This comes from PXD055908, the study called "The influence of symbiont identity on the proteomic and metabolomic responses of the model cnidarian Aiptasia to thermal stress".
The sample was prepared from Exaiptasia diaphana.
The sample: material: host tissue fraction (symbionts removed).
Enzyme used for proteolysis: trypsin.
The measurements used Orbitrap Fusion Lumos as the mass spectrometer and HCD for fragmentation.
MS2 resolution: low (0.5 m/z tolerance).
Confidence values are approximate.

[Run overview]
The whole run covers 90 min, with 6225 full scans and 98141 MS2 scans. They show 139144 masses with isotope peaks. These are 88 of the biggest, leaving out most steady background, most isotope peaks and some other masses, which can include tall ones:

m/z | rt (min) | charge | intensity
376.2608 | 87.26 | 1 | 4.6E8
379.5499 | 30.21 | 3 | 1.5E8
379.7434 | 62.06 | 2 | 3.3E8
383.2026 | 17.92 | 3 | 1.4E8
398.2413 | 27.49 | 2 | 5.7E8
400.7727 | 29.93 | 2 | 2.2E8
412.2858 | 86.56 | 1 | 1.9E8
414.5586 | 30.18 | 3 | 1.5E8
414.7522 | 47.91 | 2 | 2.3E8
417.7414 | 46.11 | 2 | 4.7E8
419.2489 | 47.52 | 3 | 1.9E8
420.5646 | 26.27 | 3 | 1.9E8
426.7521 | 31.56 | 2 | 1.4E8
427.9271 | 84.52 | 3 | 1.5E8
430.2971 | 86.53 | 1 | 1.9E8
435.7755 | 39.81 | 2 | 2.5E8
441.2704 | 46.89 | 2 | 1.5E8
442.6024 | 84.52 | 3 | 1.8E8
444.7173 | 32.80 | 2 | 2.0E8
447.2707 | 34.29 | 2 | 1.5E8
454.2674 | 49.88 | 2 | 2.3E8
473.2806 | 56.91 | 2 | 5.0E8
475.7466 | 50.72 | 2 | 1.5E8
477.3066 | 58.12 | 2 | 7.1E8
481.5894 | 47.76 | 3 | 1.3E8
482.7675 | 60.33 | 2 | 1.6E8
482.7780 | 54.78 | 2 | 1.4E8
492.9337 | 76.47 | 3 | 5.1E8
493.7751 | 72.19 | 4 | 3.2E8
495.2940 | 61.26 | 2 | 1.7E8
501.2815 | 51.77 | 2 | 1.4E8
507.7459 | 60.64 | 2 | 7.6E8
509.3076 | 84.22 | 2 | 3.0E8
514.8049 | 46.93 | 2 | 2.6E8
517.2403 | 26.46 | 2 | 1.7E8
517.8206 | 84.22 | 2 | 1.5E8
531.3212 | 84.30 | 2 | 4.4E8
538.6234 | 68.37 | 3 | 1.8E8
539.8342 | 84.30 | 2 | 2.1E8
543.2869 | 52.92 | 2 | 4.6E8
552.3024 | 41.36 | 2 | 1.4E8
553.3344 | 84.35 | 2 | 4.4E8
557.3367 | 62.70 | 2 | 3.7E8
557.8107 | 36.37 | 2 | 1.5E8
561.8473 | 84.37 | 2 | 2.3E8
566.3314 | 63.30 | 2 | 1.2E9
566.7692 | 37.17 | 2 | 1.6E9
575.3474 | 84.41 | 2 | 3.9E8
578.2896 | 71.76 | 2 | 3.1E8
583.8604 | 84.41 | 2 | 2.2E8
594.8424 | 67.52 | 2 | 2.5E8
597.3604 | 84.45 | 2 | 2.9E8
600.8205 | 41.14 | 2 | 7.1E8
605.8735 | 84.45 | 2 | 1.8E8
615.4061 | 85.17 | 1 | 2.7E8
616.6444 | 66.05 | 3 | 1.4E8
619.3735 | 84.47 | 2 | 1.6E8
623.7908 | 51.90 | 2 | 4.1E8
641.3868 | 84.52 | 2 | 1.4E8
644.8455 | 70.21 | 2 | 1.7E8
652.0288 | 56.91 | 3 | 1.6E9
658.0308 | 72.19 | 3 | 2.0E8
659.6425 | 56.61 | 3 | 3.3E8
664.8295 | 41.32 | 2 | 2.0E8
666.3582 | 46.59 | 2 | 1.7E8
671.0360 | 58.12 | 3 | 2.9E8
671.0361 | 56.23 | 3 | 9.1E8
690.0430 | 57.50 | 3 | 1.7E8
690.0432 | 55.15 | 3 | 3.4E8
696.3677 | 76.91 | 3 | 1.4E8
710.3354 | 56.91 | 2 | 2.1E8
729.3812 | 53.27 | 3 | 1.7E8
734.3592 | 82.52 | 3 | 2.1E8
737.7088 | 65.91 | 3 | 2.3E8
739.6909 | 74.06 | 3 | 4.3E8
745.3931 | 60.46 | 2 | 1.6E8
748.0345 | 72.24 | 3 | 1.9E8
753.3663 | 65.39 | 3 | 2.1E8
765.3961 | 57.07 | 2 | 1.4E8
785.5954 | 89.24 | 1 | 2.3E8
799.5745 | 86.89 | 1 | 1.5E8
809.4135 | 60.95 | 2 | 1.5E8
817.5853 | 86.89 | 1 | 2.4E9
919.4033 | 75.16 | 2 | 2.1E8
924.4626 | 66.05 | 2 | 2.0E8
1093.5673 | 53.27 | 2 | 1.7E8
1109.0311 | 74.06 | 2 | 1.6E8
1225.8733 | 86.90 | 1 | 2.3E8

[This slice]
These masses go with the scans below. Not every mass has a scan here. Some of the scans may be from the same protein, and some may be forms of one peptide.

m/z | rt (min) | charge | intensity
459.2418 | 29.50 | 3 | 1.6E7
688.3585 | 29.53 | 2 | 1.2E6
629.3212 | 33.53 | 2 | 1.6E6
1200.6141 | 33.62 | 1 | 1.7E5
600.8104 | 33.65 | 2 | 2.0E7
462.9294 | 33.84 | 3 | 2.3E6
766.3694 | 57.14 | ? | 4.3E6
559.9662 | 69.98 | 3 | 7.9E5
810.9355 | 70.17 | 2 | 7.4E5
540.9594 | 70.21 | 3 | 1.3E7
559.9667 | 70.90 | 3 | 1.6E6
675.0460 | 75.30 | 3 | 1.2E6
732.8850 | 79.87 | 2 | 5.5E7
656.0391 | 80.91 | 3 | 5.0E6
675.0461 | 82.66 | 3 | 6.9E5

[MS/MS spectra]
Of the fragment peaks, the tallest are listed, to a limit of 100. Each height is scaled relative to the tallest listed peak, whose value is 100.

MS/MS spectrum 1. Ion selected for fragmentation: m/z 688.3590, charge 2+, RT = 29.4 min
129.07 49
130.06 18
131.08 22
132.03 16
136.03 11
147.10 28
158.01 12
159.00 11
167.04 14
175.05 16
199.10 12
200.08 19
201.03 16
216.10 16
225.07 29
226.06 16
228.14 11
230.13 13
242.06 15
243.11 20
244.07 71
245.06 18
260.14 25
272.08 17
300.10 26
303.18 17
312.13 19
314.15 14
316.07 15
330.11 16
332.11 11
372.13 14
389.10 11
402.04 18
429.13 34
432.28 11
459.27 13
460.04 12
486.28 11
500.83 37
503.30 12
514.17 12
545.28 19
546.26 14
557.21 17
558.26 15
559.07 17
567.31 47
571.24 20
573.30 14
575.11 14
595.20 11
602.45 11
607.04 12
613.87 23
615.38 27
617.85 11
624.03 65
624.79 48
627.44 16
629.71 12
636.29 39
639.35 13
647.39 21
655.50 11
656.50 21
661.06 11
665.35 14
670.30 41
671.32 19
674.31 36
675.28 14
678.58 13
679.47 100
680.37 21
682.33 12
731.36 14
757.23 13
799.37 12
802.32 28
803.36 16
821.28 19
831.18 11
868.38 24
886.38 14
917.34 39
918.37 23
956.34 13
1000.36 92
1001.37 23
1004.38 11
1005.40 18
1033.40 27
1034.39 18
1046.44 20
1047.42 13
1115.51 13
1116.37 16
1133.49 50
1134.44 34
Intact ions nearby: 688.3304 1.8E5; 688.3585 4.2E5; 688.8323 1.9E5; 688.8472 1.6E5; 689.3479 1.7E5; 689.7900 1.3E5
Peptide candidates:
  [+42.0106]-SISEDKELERK [99%]
What each peak is: 129.07 [y1-H2O+] | 147.10 [y1+] | 225.07 [b2-H2O+] | 243.11 [b2+] | 303.18 [y2+] | 312.13 [b3-H2O+] | 330.11 [b3+] | 432.28 [y3+] | 459.27 [b4+ or y7++] | 545.28 [y4+] | 567.31 [y9++] | 624.03 [y10++] | 674.31 [y5+] | 675.28 [y5+ isotope] | 679.47 [prec-H2O++] | 802.32 [y6+] | 803.36 [y6+ isotope] | 831.18 [b7+] | 917.34 [y7+] | 918.37 [y7+ isotope] | 1046.44 [y8+] | 1047.42 [y8+ isotope] | 1133.49 [y9+] | 1134.44 [y9+ isotope]

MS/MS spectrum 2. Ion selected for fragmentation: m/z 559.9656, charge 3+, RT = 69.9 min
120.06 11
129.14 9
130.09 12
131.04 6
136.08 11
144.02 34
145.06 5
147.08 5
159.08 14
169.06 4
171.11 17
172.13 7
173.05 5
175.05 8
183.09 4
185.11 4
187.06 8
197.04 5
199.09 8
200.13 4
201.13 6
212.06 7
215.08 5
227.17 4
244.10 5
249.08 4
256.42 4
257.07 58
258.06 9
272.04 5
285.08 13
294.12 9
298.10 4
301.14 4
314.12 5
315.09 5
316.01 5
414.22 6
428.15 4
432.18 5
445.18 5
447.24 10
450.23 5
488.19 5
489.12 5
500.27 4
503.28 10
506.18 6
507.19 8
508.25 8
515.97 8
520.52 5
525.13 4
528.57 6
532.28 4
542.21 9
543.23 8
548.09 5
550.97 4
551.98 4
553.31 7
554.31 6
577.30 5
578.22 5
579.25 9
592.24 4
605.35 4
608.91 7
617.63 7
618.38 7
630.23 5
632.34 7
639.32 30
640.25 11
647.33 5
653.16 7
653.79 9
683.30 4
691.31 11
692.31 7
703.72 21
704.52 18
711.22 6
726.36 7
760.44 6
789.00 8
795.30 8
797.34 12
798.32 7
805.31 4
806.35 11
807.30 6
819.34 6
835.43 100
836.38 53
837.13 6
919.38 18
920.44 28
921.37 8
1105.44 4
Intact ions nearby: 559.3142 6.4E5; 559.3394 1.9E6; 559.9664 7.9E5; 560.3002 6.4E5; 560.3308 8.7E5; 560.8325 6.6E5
Peptide candidates:
  TGLTAEE[+57.0215]IDQLFKR [50%]
  TGLTAE[+57.0215]EIDQLFKR [20%]
  TGLTAEEID[+57.0215]QLFKR [5%]
The peaks do not settle the modification site.
What each peak is (first sequence): 120.06 [imm F] | 159.08 [b2+] | 175.05 [y1+] | 244.10 [a3+] | 272.04 [b3+] | 285.08 [y2-H2O+] | 450.23 [y3+] | 653.79 [y10++] | 691.31 [y5+] | 703.72 [y11++] | 760.44 [y12++] | 806.35 [y6+] | 807.30 [y6+ isotope] | 919.38 [y7+] | 1105.44 [y8+]

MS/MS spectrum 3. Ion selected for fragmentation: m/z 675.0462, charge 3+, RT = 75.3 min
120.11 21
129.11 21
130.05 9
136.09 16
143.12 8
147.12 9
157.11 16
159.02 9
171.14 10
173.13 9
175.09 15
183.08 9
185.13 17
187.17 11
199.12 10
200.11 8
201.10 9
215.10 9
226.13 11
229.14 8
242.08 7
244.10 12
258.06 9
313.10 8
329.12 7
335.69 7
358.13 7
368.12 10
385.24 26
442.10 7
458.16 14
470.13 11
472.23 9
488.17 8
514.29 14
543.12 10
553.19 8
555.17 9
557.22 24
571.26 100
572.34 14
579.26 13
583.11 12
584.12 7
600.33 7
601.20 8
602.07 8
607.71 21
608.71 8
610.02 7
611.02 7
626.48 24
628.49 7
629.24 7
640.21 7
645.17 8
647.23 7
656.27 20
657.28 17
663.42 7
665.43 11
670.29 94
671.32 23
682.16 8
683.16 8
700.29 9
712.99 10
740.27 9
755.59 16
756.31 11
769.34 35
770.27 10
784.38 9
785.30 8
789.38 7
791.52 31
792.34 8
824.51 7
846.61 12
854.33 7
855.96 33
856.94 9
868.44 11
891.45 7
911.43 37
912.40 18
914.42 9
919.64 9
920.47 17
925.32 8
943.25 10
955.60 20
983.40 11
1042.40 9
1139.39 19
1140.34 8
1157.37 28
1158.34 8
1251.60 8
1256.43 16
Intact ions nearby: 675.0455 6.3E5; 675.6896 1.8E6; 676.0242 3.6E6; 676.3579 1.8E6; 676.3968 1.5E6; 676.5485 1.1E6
Peptide candidates:
  IAQEASD[+57.0215]PLEKLQAALLR [65%]
  IAQEASDPLE[+57.0215]KLQAALLR [5%]
The peaks do not settle the modification site.
What each peak is (first sequence): 175.09 [y1+] | 185.13 [b2+] | 313.10 [b3+] | 442.10 [b4+] | 472.23 [y4+] | 543.12 [y5+] | 571.26 [y15+++] | 583.11 [b6-NH3+] | 600.33 [b6+] | 626.48 [y11++] | 784.38 [y7+] | 791.52 [y14++] | 855.96 [y15++] | 868.44 [b16++] | 911.43 [y16-NH3++ or y16-H2O++] | 925.32 [b17++] | 955.60 [y17++] | 1251.60 [y11+]

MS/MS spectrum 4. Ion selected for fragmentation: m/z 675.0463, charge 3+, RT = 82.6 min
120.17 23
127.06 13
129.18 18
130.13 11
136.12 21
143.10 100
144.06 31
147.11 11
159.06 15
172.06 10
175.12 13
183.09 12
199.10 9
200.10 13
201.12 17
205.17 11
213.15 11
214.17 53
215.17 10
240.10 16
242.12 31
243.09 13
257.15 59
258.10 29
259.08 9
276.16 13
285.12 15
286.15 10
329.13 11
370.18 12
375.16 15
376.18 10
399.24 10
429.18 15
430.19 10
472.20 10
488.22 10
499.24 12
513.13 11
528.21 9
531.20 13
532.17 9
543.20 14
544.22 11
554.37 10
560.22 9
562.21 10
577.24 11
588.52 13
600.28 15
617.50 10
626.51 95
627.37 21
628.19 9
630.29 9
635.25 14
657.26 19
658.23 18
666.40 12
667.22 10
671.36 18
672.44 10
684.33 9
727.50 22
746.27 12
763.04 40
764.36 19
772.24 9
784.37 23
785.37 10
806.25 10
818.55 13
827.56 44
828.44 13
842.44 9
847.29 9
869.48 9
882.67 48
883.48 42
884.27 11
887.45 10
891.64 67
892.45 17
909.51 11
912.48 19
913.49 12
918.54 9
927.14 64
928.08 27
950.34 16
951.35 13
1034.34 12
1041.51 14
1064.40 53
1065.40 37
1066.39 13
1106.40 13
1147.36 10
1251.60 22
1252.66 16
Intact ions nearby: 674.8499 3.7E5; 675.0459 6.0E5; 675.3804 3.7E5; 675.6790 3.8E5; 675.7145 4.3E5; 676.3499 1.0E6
Peptide candidates:
  [+57.0215]-IAQEASDPLEKLQAALLR [85%]
What each peak is: 143.10 [a1+] | 175.12 [y1+] | 214.17 [a2+] | 242.12 [b2+] | 370.18 [b3+] | 472.20 [y4+] | 499.24 [b4+] | 543.20 [y5+] | 626.51 [y11++] | 657.26 [b6+] | 671.36 [y6+] | 672.44 [y6+ isotope] | 684.33 [y12++] | 727.50 [y13++] | 763.04 [y14++] | 772.24 [b7+] | 784.37 [y7+] | 785.37 [y7+ isotope] | 827.56 [y15++] | 891.64 [y16++] | 912.48 [y8+] | 913.49 [y8+ isotope] | 927.14 [y17++] | 1041.51 [y9+] | 1251.60 [y11+] | 1252.66 [y11+ isotope]

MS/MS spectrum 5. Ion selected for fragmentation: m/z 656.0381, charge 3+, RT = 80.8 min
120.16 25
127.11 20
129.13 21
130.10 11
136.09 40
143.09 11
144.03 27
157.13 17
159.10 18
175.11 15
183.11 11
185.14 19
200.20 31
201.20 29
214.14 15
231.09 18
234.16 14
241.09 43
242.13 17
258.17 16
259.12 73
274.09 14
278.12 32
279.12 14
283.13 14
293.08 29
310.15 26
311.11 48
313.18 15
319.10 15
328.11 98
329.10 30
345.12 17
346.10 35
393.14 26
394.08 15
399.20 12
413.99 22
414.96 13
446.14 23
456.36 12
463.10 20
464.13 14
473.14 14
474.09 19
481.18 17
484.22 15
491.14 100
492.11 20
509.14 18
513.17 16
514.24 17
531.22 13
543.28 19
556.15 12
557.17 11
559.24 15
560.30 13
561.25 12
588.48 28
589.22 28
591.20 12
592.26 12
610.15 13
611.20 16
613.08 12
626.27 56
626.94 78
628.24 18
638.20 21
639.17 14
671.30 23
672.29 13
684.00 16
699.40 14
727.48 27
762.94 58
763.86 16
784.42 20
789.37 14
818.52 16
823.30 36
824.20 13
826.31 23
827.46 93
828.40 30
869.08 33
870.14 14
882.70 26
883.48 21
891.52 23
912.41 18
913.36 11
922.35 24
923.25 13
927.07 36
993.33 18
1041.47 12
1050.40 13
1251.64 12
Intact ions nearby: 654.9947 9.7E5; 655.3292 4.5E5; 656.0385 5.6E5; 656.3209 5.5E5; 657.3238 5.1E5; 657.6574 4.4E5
Against scan 4, the neutral mass is about 57.02 Da lighter. Recurring here: scan 4's y11+, y11++, y12++, y13++, y14++, y15++, y16++ and y17++. Shifted by that mass: scan 4's b2+ to 185.14, b3+ to 313.18.
Peptide candidates:
  IAQEASDPLEKLQAALLR [99%]
What each peak is: 175.11 [y1+] | 185.14 [b2+] | 313.18 [b3+] | 513.17 [b5+] | 543.28 [y5+] | 626.27 [y11++] | 671.30 [y6+] | 672.29 [y6+ isotope] | 684.00 [y12++] | 727.48 [y13++] | 762.94 [y14++] | 784.42 [y7+] | 827.46 [y15++] | 891.52 [y16++] | 912.41 [y8+] | 913.36 [y8+ isotope] | 927.07 [y17++] | 1251.64 [y11+]

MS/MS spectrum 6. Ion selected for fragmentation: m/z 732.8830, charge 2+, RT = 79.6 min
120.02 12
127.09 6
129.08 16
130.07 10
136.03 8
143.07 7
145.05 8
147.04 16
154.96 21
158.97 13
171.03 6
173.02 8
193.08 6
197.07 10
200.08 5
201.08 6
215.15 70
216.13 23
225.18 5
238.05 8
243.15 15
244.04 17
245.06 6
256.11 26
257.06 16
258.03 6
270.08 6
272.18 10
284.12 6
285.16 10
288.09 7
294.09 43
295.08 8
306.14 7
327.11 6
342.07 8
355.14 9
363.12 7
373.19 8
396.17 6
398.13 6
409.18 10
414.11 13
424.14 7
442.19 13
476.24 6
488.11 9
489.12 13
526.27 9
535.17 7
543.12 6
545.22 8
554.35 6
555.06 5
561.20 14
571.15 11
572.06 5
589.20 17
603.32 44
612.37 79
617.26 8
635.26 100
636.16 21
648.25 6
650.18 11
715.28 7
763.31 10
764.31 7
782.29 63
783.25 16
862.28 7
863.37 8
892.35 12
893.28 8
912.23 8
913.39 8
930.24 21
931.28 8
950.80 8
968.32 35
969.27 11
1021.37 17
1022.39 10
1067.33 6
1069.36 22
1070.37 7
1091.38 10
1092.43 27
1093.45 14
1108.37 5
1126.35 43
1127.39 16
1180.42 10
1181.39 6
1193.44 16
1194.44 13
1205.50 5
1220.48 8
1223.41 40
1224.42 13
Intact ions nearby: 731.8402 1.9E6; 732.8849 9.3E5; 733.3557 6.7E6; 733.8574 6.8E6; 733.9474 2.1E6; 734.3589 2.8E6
Peptide candidates:
  TGLTAEEIDQLFK [90%]
What each peak is: 120.02 [imm F] | 129.08 [y1-H2O+] | 147.04 [y1+] | 158.97 [b2+] | 244.04 [a3+] | 272.18 [b3+] | 294.09 [y2+] | 355.14 [b4-H2O+] | 373.19 [b4+ or y6-H2O++] | 535.17 [y4+] | 545.22 [a6+] | 555.06 [b6-H2O+] | 650.18 [y5+] | 763.31 [y6+] | 892.35 [y7+] | 893.28 [y7+ isotope] | 912.23 [b9-H2O+] | 930.24 [b9+] | 931.28 [b9+ isotope] | 1021.37 [y8+] | 1022.39 [y8+ isotope] | 1092.43 [y9+] | 1093.45 [y9+ isotope] | 1193.44 [y10+] | 1194.44 [y10+ isotope]

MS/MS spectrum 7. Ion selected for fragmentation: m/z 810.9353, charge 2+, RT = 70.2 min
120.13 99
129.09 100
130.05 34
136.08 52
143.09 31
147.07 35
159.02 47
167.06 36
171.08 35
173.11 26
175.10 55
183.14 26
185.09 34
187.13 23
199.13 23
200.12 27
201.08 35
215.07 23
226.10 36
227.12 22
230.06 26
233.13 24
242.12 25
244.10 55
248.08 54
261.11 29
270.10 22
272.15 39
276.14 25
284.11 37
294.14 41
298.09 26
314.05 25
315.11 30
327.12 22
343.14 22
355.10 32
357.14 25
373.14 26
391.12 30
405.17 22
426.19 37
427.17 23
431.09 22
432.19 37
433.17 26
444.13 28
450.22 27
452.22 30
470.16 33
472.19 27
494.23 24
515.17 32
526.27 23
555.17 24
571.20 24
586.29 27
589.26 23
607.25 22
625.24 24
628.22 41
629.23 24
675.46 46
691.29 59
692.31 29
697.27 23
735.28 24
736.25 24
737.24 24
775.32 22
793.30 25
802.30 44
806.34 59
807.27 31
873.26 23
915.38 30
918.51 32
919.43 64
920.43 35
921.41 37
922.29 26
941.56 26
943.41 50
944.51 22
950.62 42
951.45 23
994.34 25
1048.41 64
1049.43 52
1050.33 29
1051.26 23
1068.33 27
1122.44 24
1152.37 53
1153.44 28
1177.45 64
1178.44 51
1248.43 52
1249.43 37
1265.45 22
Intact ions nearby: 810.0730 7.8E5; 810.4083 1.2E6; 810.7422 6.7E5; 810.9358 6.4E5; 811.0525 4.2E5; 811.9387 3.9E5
Relative to scan 6, this peptide measures about 156.10 Da heavier. The peaks in common include that scan's b2+ and b3+. Moved by the same mass: scan 6's y2+ to 450.22 (y3+ here), y4+ to 691.29 (y5+ here), y5+ to 806.34 (y6+ here), y6+ to 919.43 (y7+ here), y7+ to 1048.41 (y8+ here).
Peptide candidates:
  TGLTAEEIDQLFKR [99%]
What each peak is: 120.13 [imm F] | 159.02 [b2+] | 175.10 [y1+] | 244.10 [a3+] | 272.15 [b3+] | 355.10 [b4-H2O+] | 373.14 [b4+] | 426.19 [b5-H2O+] | 432.19 [y3-H2O+] | 444.13 [b5+] | 450.22 [y3+] | 555.17 [b6-H2O+] | 589.26 [y9++] | 675.46 [y11++] | 691.29 [y5+] | 692.31 [y5+ isotope] | 806.34 [y6+] | 807.27 [y6+ isotope] | 919.43 [y7+] | 920.43 [y7+ isotope] | 1048.41 [y8+] | 1049.43 [y8+ isotope] | 1177.45 [y9+] | 1178.44 [y9+ isotope] | 1248.43 [y10+] | 1249.43 [y10+ isotope]

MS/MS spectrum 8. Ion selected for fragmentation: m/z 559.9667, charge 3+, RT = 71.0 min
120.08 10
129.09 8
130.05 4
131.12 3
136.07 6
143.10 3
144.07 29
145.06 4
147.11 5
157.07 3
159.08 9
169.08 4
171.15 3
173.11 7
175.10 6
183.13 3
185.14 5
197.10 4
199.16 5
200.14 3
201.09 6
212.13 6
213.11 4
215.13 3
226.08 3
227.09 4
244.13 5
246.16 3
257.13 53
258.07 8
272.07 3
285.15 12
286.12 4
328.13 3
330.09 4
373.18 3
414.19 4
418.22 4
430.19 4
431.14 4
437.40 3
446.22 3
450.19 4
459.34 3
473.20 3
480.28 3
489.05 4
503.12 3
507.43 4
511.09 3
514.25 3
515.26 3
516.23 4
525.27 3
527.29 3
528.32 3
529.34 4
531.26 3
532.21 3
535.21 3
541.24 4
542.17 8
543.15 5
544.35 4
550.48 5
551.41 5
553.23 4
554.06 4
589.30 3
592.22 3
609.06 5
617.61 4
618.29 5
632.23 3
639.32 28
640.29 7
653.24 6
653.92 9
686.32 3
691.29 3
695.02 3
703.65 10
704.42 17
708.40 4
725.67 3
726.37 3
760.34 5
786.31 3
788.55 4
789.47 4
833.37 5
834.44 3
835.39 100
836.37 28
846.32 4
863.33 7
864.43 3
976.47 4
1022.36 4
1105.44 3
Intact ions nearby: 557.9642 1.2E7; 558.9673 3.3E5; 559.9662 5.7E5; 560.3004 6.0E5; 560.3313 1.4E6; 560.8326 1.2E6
Relative to scan 7, the neutral mass is about 57.02 Da heavier. The peaks in common include scan 7's b2+, b3+, b4+, y1+ and y3+. Shifted by that mass, divided by the ion's charge: that scan's y7+ to 976.47, y11++ to 703.65.
Peptide candidates:
  TGLTAEEID[+57.0215]QLFKR [85%]
What each peak is: 120.08 [imm F] | 159.08 [b2+] | 175.10 [y1+] | 272.07 [b3+] | 285.15 [y2-H2O+] | 373.18 [b4+] | 450.19 [y3+] | 703.65 [y11++] | 976.47 [y7+]

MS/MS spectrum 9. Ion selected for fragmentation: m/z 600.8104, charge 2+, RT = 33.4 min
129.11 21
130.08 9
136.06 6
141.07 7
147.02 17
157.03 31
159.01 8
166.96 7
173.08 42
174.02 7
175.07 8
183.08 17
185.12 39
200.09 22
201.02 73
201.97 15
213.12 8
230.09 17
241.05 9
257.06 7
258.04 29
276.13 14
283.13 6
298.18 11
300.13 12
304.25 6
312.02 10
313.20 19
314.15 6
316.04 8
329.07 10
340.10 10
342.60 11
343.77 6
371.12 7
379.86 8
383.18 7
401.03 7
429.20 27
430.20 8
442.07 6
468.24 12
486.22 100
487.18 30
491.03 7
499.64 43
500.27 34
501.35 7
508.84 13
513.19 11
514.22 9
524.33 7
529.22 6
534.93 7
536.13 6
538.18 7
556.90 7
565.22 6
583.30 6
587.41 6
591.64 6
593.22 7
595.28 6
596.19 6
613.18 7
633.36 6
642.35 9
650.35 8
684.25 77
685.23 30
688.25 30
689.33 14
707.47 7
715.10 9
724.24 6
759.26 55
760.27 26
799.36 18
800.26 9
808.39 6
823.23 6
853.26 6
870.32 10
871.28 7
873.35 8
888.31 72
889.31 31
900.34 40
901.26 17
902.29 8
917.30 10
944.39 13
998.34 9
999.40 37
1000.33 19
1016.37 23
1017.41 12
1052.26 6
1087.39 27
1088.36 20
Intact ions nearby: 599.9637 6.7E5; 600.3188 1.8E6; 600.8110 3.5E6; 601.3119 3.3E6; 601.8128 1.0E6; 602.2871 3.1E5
Relative to scan 5, this peptide measures about 765.49 Da lighter. Recurring here: scan 5's b2+, b3+ and b5+. Moved by the same mass, divided by the ion's charge: that scan's y8+ to 147.02 (y1+ here), y11+ to 486.22 (y4+ here), y16++ to 508.84 (y9++ here).
Peptide candidates:
  IAQEASDPLEK [99%]
What each peak is: 147.02 [y1+] | 157.03 [a2+] | 166.96 [b2-H2O+] | 185.12 [b2+] | 258.04 [y2-H2O+] | 276.13 [y2+] | 313.20 [b3+] | 442.07 [b4+] | 486.22 [y4+] | 487.18 [y4+ isotope] | 508.84 [y9++] | 513.19 [b5+] | 688.25 [y6+] | 689.33 [y6+ isotope] | 715.10 [b7+] | 759.26 [y7+] | 760.27 [y7+ isotope] | 870.32 [y8-H2O+] | 888.31 [y8+] | 889.31 [y8+ isotope] | 998.34 [y9-H2O+] | 999.40 [y9-NH3+] | 1000.33 [y9-NH3+ isotope] | 1016.37 [y9+] | 1017.41 [y9+ isotope] | 1087.39 [y10+] | 1088.36 [y10+ isotope]

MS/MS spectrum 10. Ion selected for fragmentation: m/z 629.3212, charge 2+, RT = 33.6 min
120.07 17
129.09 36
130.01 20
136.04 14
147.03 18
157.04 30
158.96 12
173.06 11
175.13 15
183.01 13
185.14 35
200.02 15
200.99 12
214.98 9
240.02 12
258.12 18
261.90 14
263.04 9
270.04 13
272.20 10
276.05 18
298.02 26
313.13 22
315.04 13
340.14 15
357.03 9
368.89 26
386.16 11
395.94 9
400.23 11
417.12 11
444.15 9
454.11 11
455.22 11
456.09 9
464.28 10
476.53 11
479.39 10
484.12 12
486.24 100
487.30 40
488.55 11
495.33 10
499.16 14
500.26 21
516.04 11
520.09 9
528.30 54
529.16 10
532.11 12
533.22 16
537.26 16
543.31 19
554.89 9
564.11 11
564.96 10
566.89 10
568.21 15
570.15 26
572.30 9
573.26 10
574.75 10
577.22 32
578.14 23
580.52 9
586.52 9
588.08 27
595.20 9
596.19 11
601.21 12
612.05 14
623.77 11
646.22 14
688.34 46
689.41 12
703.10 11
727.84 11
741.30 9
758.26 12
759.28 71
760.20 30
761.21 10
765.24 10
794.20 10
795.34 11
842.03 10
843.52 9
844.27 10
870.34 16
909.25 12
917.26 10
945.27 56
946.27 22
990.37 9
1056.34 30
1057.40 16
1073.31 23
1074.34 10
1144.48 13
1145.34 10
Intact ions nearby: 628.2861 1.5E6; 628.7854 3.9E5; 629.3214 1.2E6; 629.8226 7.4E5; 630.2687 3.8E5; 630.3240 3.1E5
Relative to scan 9, this peptide measures about 57.02 Da heavier. The peaks in common include scan 9's b2+, b3+, y1+, y2+, y4+, y6+ and y7+. Moved by the same mass: scan 9's b4+ to 499.16, b5+ to 570.15, y8+ to 945.27, y9+ to 1073.31, y10+ to 1144.48.
Peptide candidates:
  IAQE[+57.0215]ASDPLEK [90%]
What each peak is: 129.09 [y1-H2O+] | 147.03 [y1+] | 157.04 [a2+] | 185.14 [b2+] | 258.12 [y2-H2O+] | 276.05 [y2+] | 313.13 [b3+] | 486.24 [y4+] | 487.30 [y4+ isotope] | 499.16 [b4+] | 528.30 [y9-H2O++] | 570.15 [b5+] | 601.21 [y5+] | 688.34 [y6+] | 689.41 [y6+ isotope] | 759.28 [y7+] | 760.20 [y7+ isotope] | 945.27 [y8+] | 946.27 [y8+ isotope] | 1073.31 [y9+] | 1074.34 [y9+ isotope] | 1144.48 [y10+] | 1145.34 [y10+ isotope]

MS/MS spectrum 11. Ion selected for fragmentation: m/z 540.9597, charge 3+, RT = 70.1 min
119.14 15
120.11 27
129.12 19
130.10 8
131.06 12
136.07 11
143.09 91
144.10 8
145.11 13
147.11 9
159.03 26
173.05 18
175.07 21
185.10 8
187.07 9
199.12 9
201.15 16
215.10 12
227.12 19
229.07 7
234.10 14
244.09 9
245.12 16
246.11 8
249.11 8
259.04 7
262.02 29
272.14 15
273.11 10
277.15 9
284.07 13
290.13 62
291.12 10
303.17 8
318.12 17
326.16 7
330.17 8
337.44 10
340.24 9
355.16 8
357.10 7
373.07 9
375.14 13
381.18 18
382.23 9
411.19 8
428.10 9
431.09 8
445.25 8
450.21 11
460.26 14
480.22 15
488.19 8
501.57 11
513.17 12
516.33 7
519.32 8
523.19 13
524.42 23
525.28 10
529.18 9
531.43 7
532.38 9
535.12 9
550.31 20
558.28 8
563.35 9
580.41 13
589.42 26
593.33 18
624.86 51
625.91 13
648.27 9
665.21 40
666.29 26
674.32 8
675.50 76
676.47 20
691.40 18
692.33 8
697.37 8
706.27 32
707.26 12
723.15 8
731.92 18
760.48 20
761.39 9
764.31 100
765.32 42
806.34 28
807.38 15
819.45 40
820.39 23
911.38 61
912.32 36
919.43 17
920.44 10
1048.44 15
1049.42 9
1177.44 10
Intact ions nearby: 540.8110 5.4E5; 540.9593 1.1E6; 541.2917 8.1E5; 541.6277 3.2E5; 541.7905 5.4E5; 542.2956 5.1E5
Same neutral mass as scan 7, at another charge and at about the same time. The peaks in common include scan 7's y3+, y5+, y6+, y7+, y8+, y9+, y9++ and y11++.
Peptide candidates:
  TGLTAEEIDQLFKR [99%]
What each peak is: 120.11 [imm F] | 131.06 [a2+] | 159.03 [b2+] | 175.07 [y1+] | 244.09 [a3+] | 272.14 [b3+] | 303.17 [y2+] | 355.16 [b4-H2O+] | 373.07 [b4+] | 450.21 [y3+] | 460.26 [y7++] | 535.12 [prec-H2O+++] | 563.35 [y4+] | 589.42 [y9++] | 624.86 [y10++] | 675.50 [y11++] | 691.40 [y5+] | 692.33 [y5+ isotope] | 731.92 [y12++] | 760.48 [y13++] | 806.34 [y6+] | 807.38 [y6+ isotope] | 919.43 [y7+] | 920.44 [y7+ isotope] | 1048.44 [y8+] | 1049.42 [y8+ isotope] | 1177.44 [y9+]

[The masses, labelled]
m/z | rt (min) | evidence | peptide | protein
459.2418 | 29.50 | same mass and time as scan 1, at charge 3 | [+42.0106]-SISEDKELERK | EF-hand domain-containing protein (A0A913X2K3)
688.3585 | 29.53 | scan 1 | [+42.0106]-SISEDKELERK | EF-hand domain-containing protein (A0A913X2K3)
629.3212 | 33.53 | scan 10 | IAQE[+57.0215]ASDPLEK | EF-hand domain-containing protein (A0A913X2K3)
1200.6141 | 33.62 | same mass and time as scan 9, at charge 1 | IAQEASDPLEK | EF-hand domain-containing protein (A0A913X2K3)
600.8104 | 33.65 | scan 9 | IAQEASDPLEK | EF-hand domain-containing protein (A0A913X2K3)
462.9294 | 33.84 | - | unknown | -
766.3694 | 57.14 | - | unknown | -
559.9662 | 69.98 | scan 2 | TGLTAEE[+57.0215]IDQLFKR (only a guess) | EF-hand domain-containing protein (A0A913X2K3), if the peptide is right
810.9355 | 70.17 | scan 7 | TGLTAEEIDQLFKR | EF-hand domain-containing protein (A0A913X2K3)
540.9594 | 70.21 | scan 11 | TGLTAEEIDQLFKR | EF-hand domain-containing protein (A0A913X2K3)
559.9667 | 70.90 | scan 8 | TGLTAEEID[+57.0215]QLFKR | EF-hand domain-containing protein (A0A913X2K3)
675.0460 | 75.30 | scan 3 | IAQEASD[+57.0215]PLEKLQAALLR (uncertain) | EF-hand domain-containing protein (A0A913X2K3), if the peptide is right
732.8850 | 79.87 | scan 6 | TGLTAEEIDQLFK | EF-hand domain-containing protein (A0A913X2K3)
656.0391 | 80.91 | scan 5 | IAQEASDPLEKLQAALLR | EF-hand domain-containing protein (A0A913X2K3)
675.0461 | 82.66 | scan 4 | [+57.0215]-IAQEASDPLEKLQAALLR | EF-hand domain-containing protein (A0A913X2K3)

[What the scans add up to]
- Scans 1, 4, 5, 6, 7, 8, 9, 10 and 11: 5 peptides of EF-hand domain-containing protein (A0A913X2K3). These scans cover residues 2-12, 16-33 and 71-84 of its 206 residues. Scans 2 and 3 may belong here too.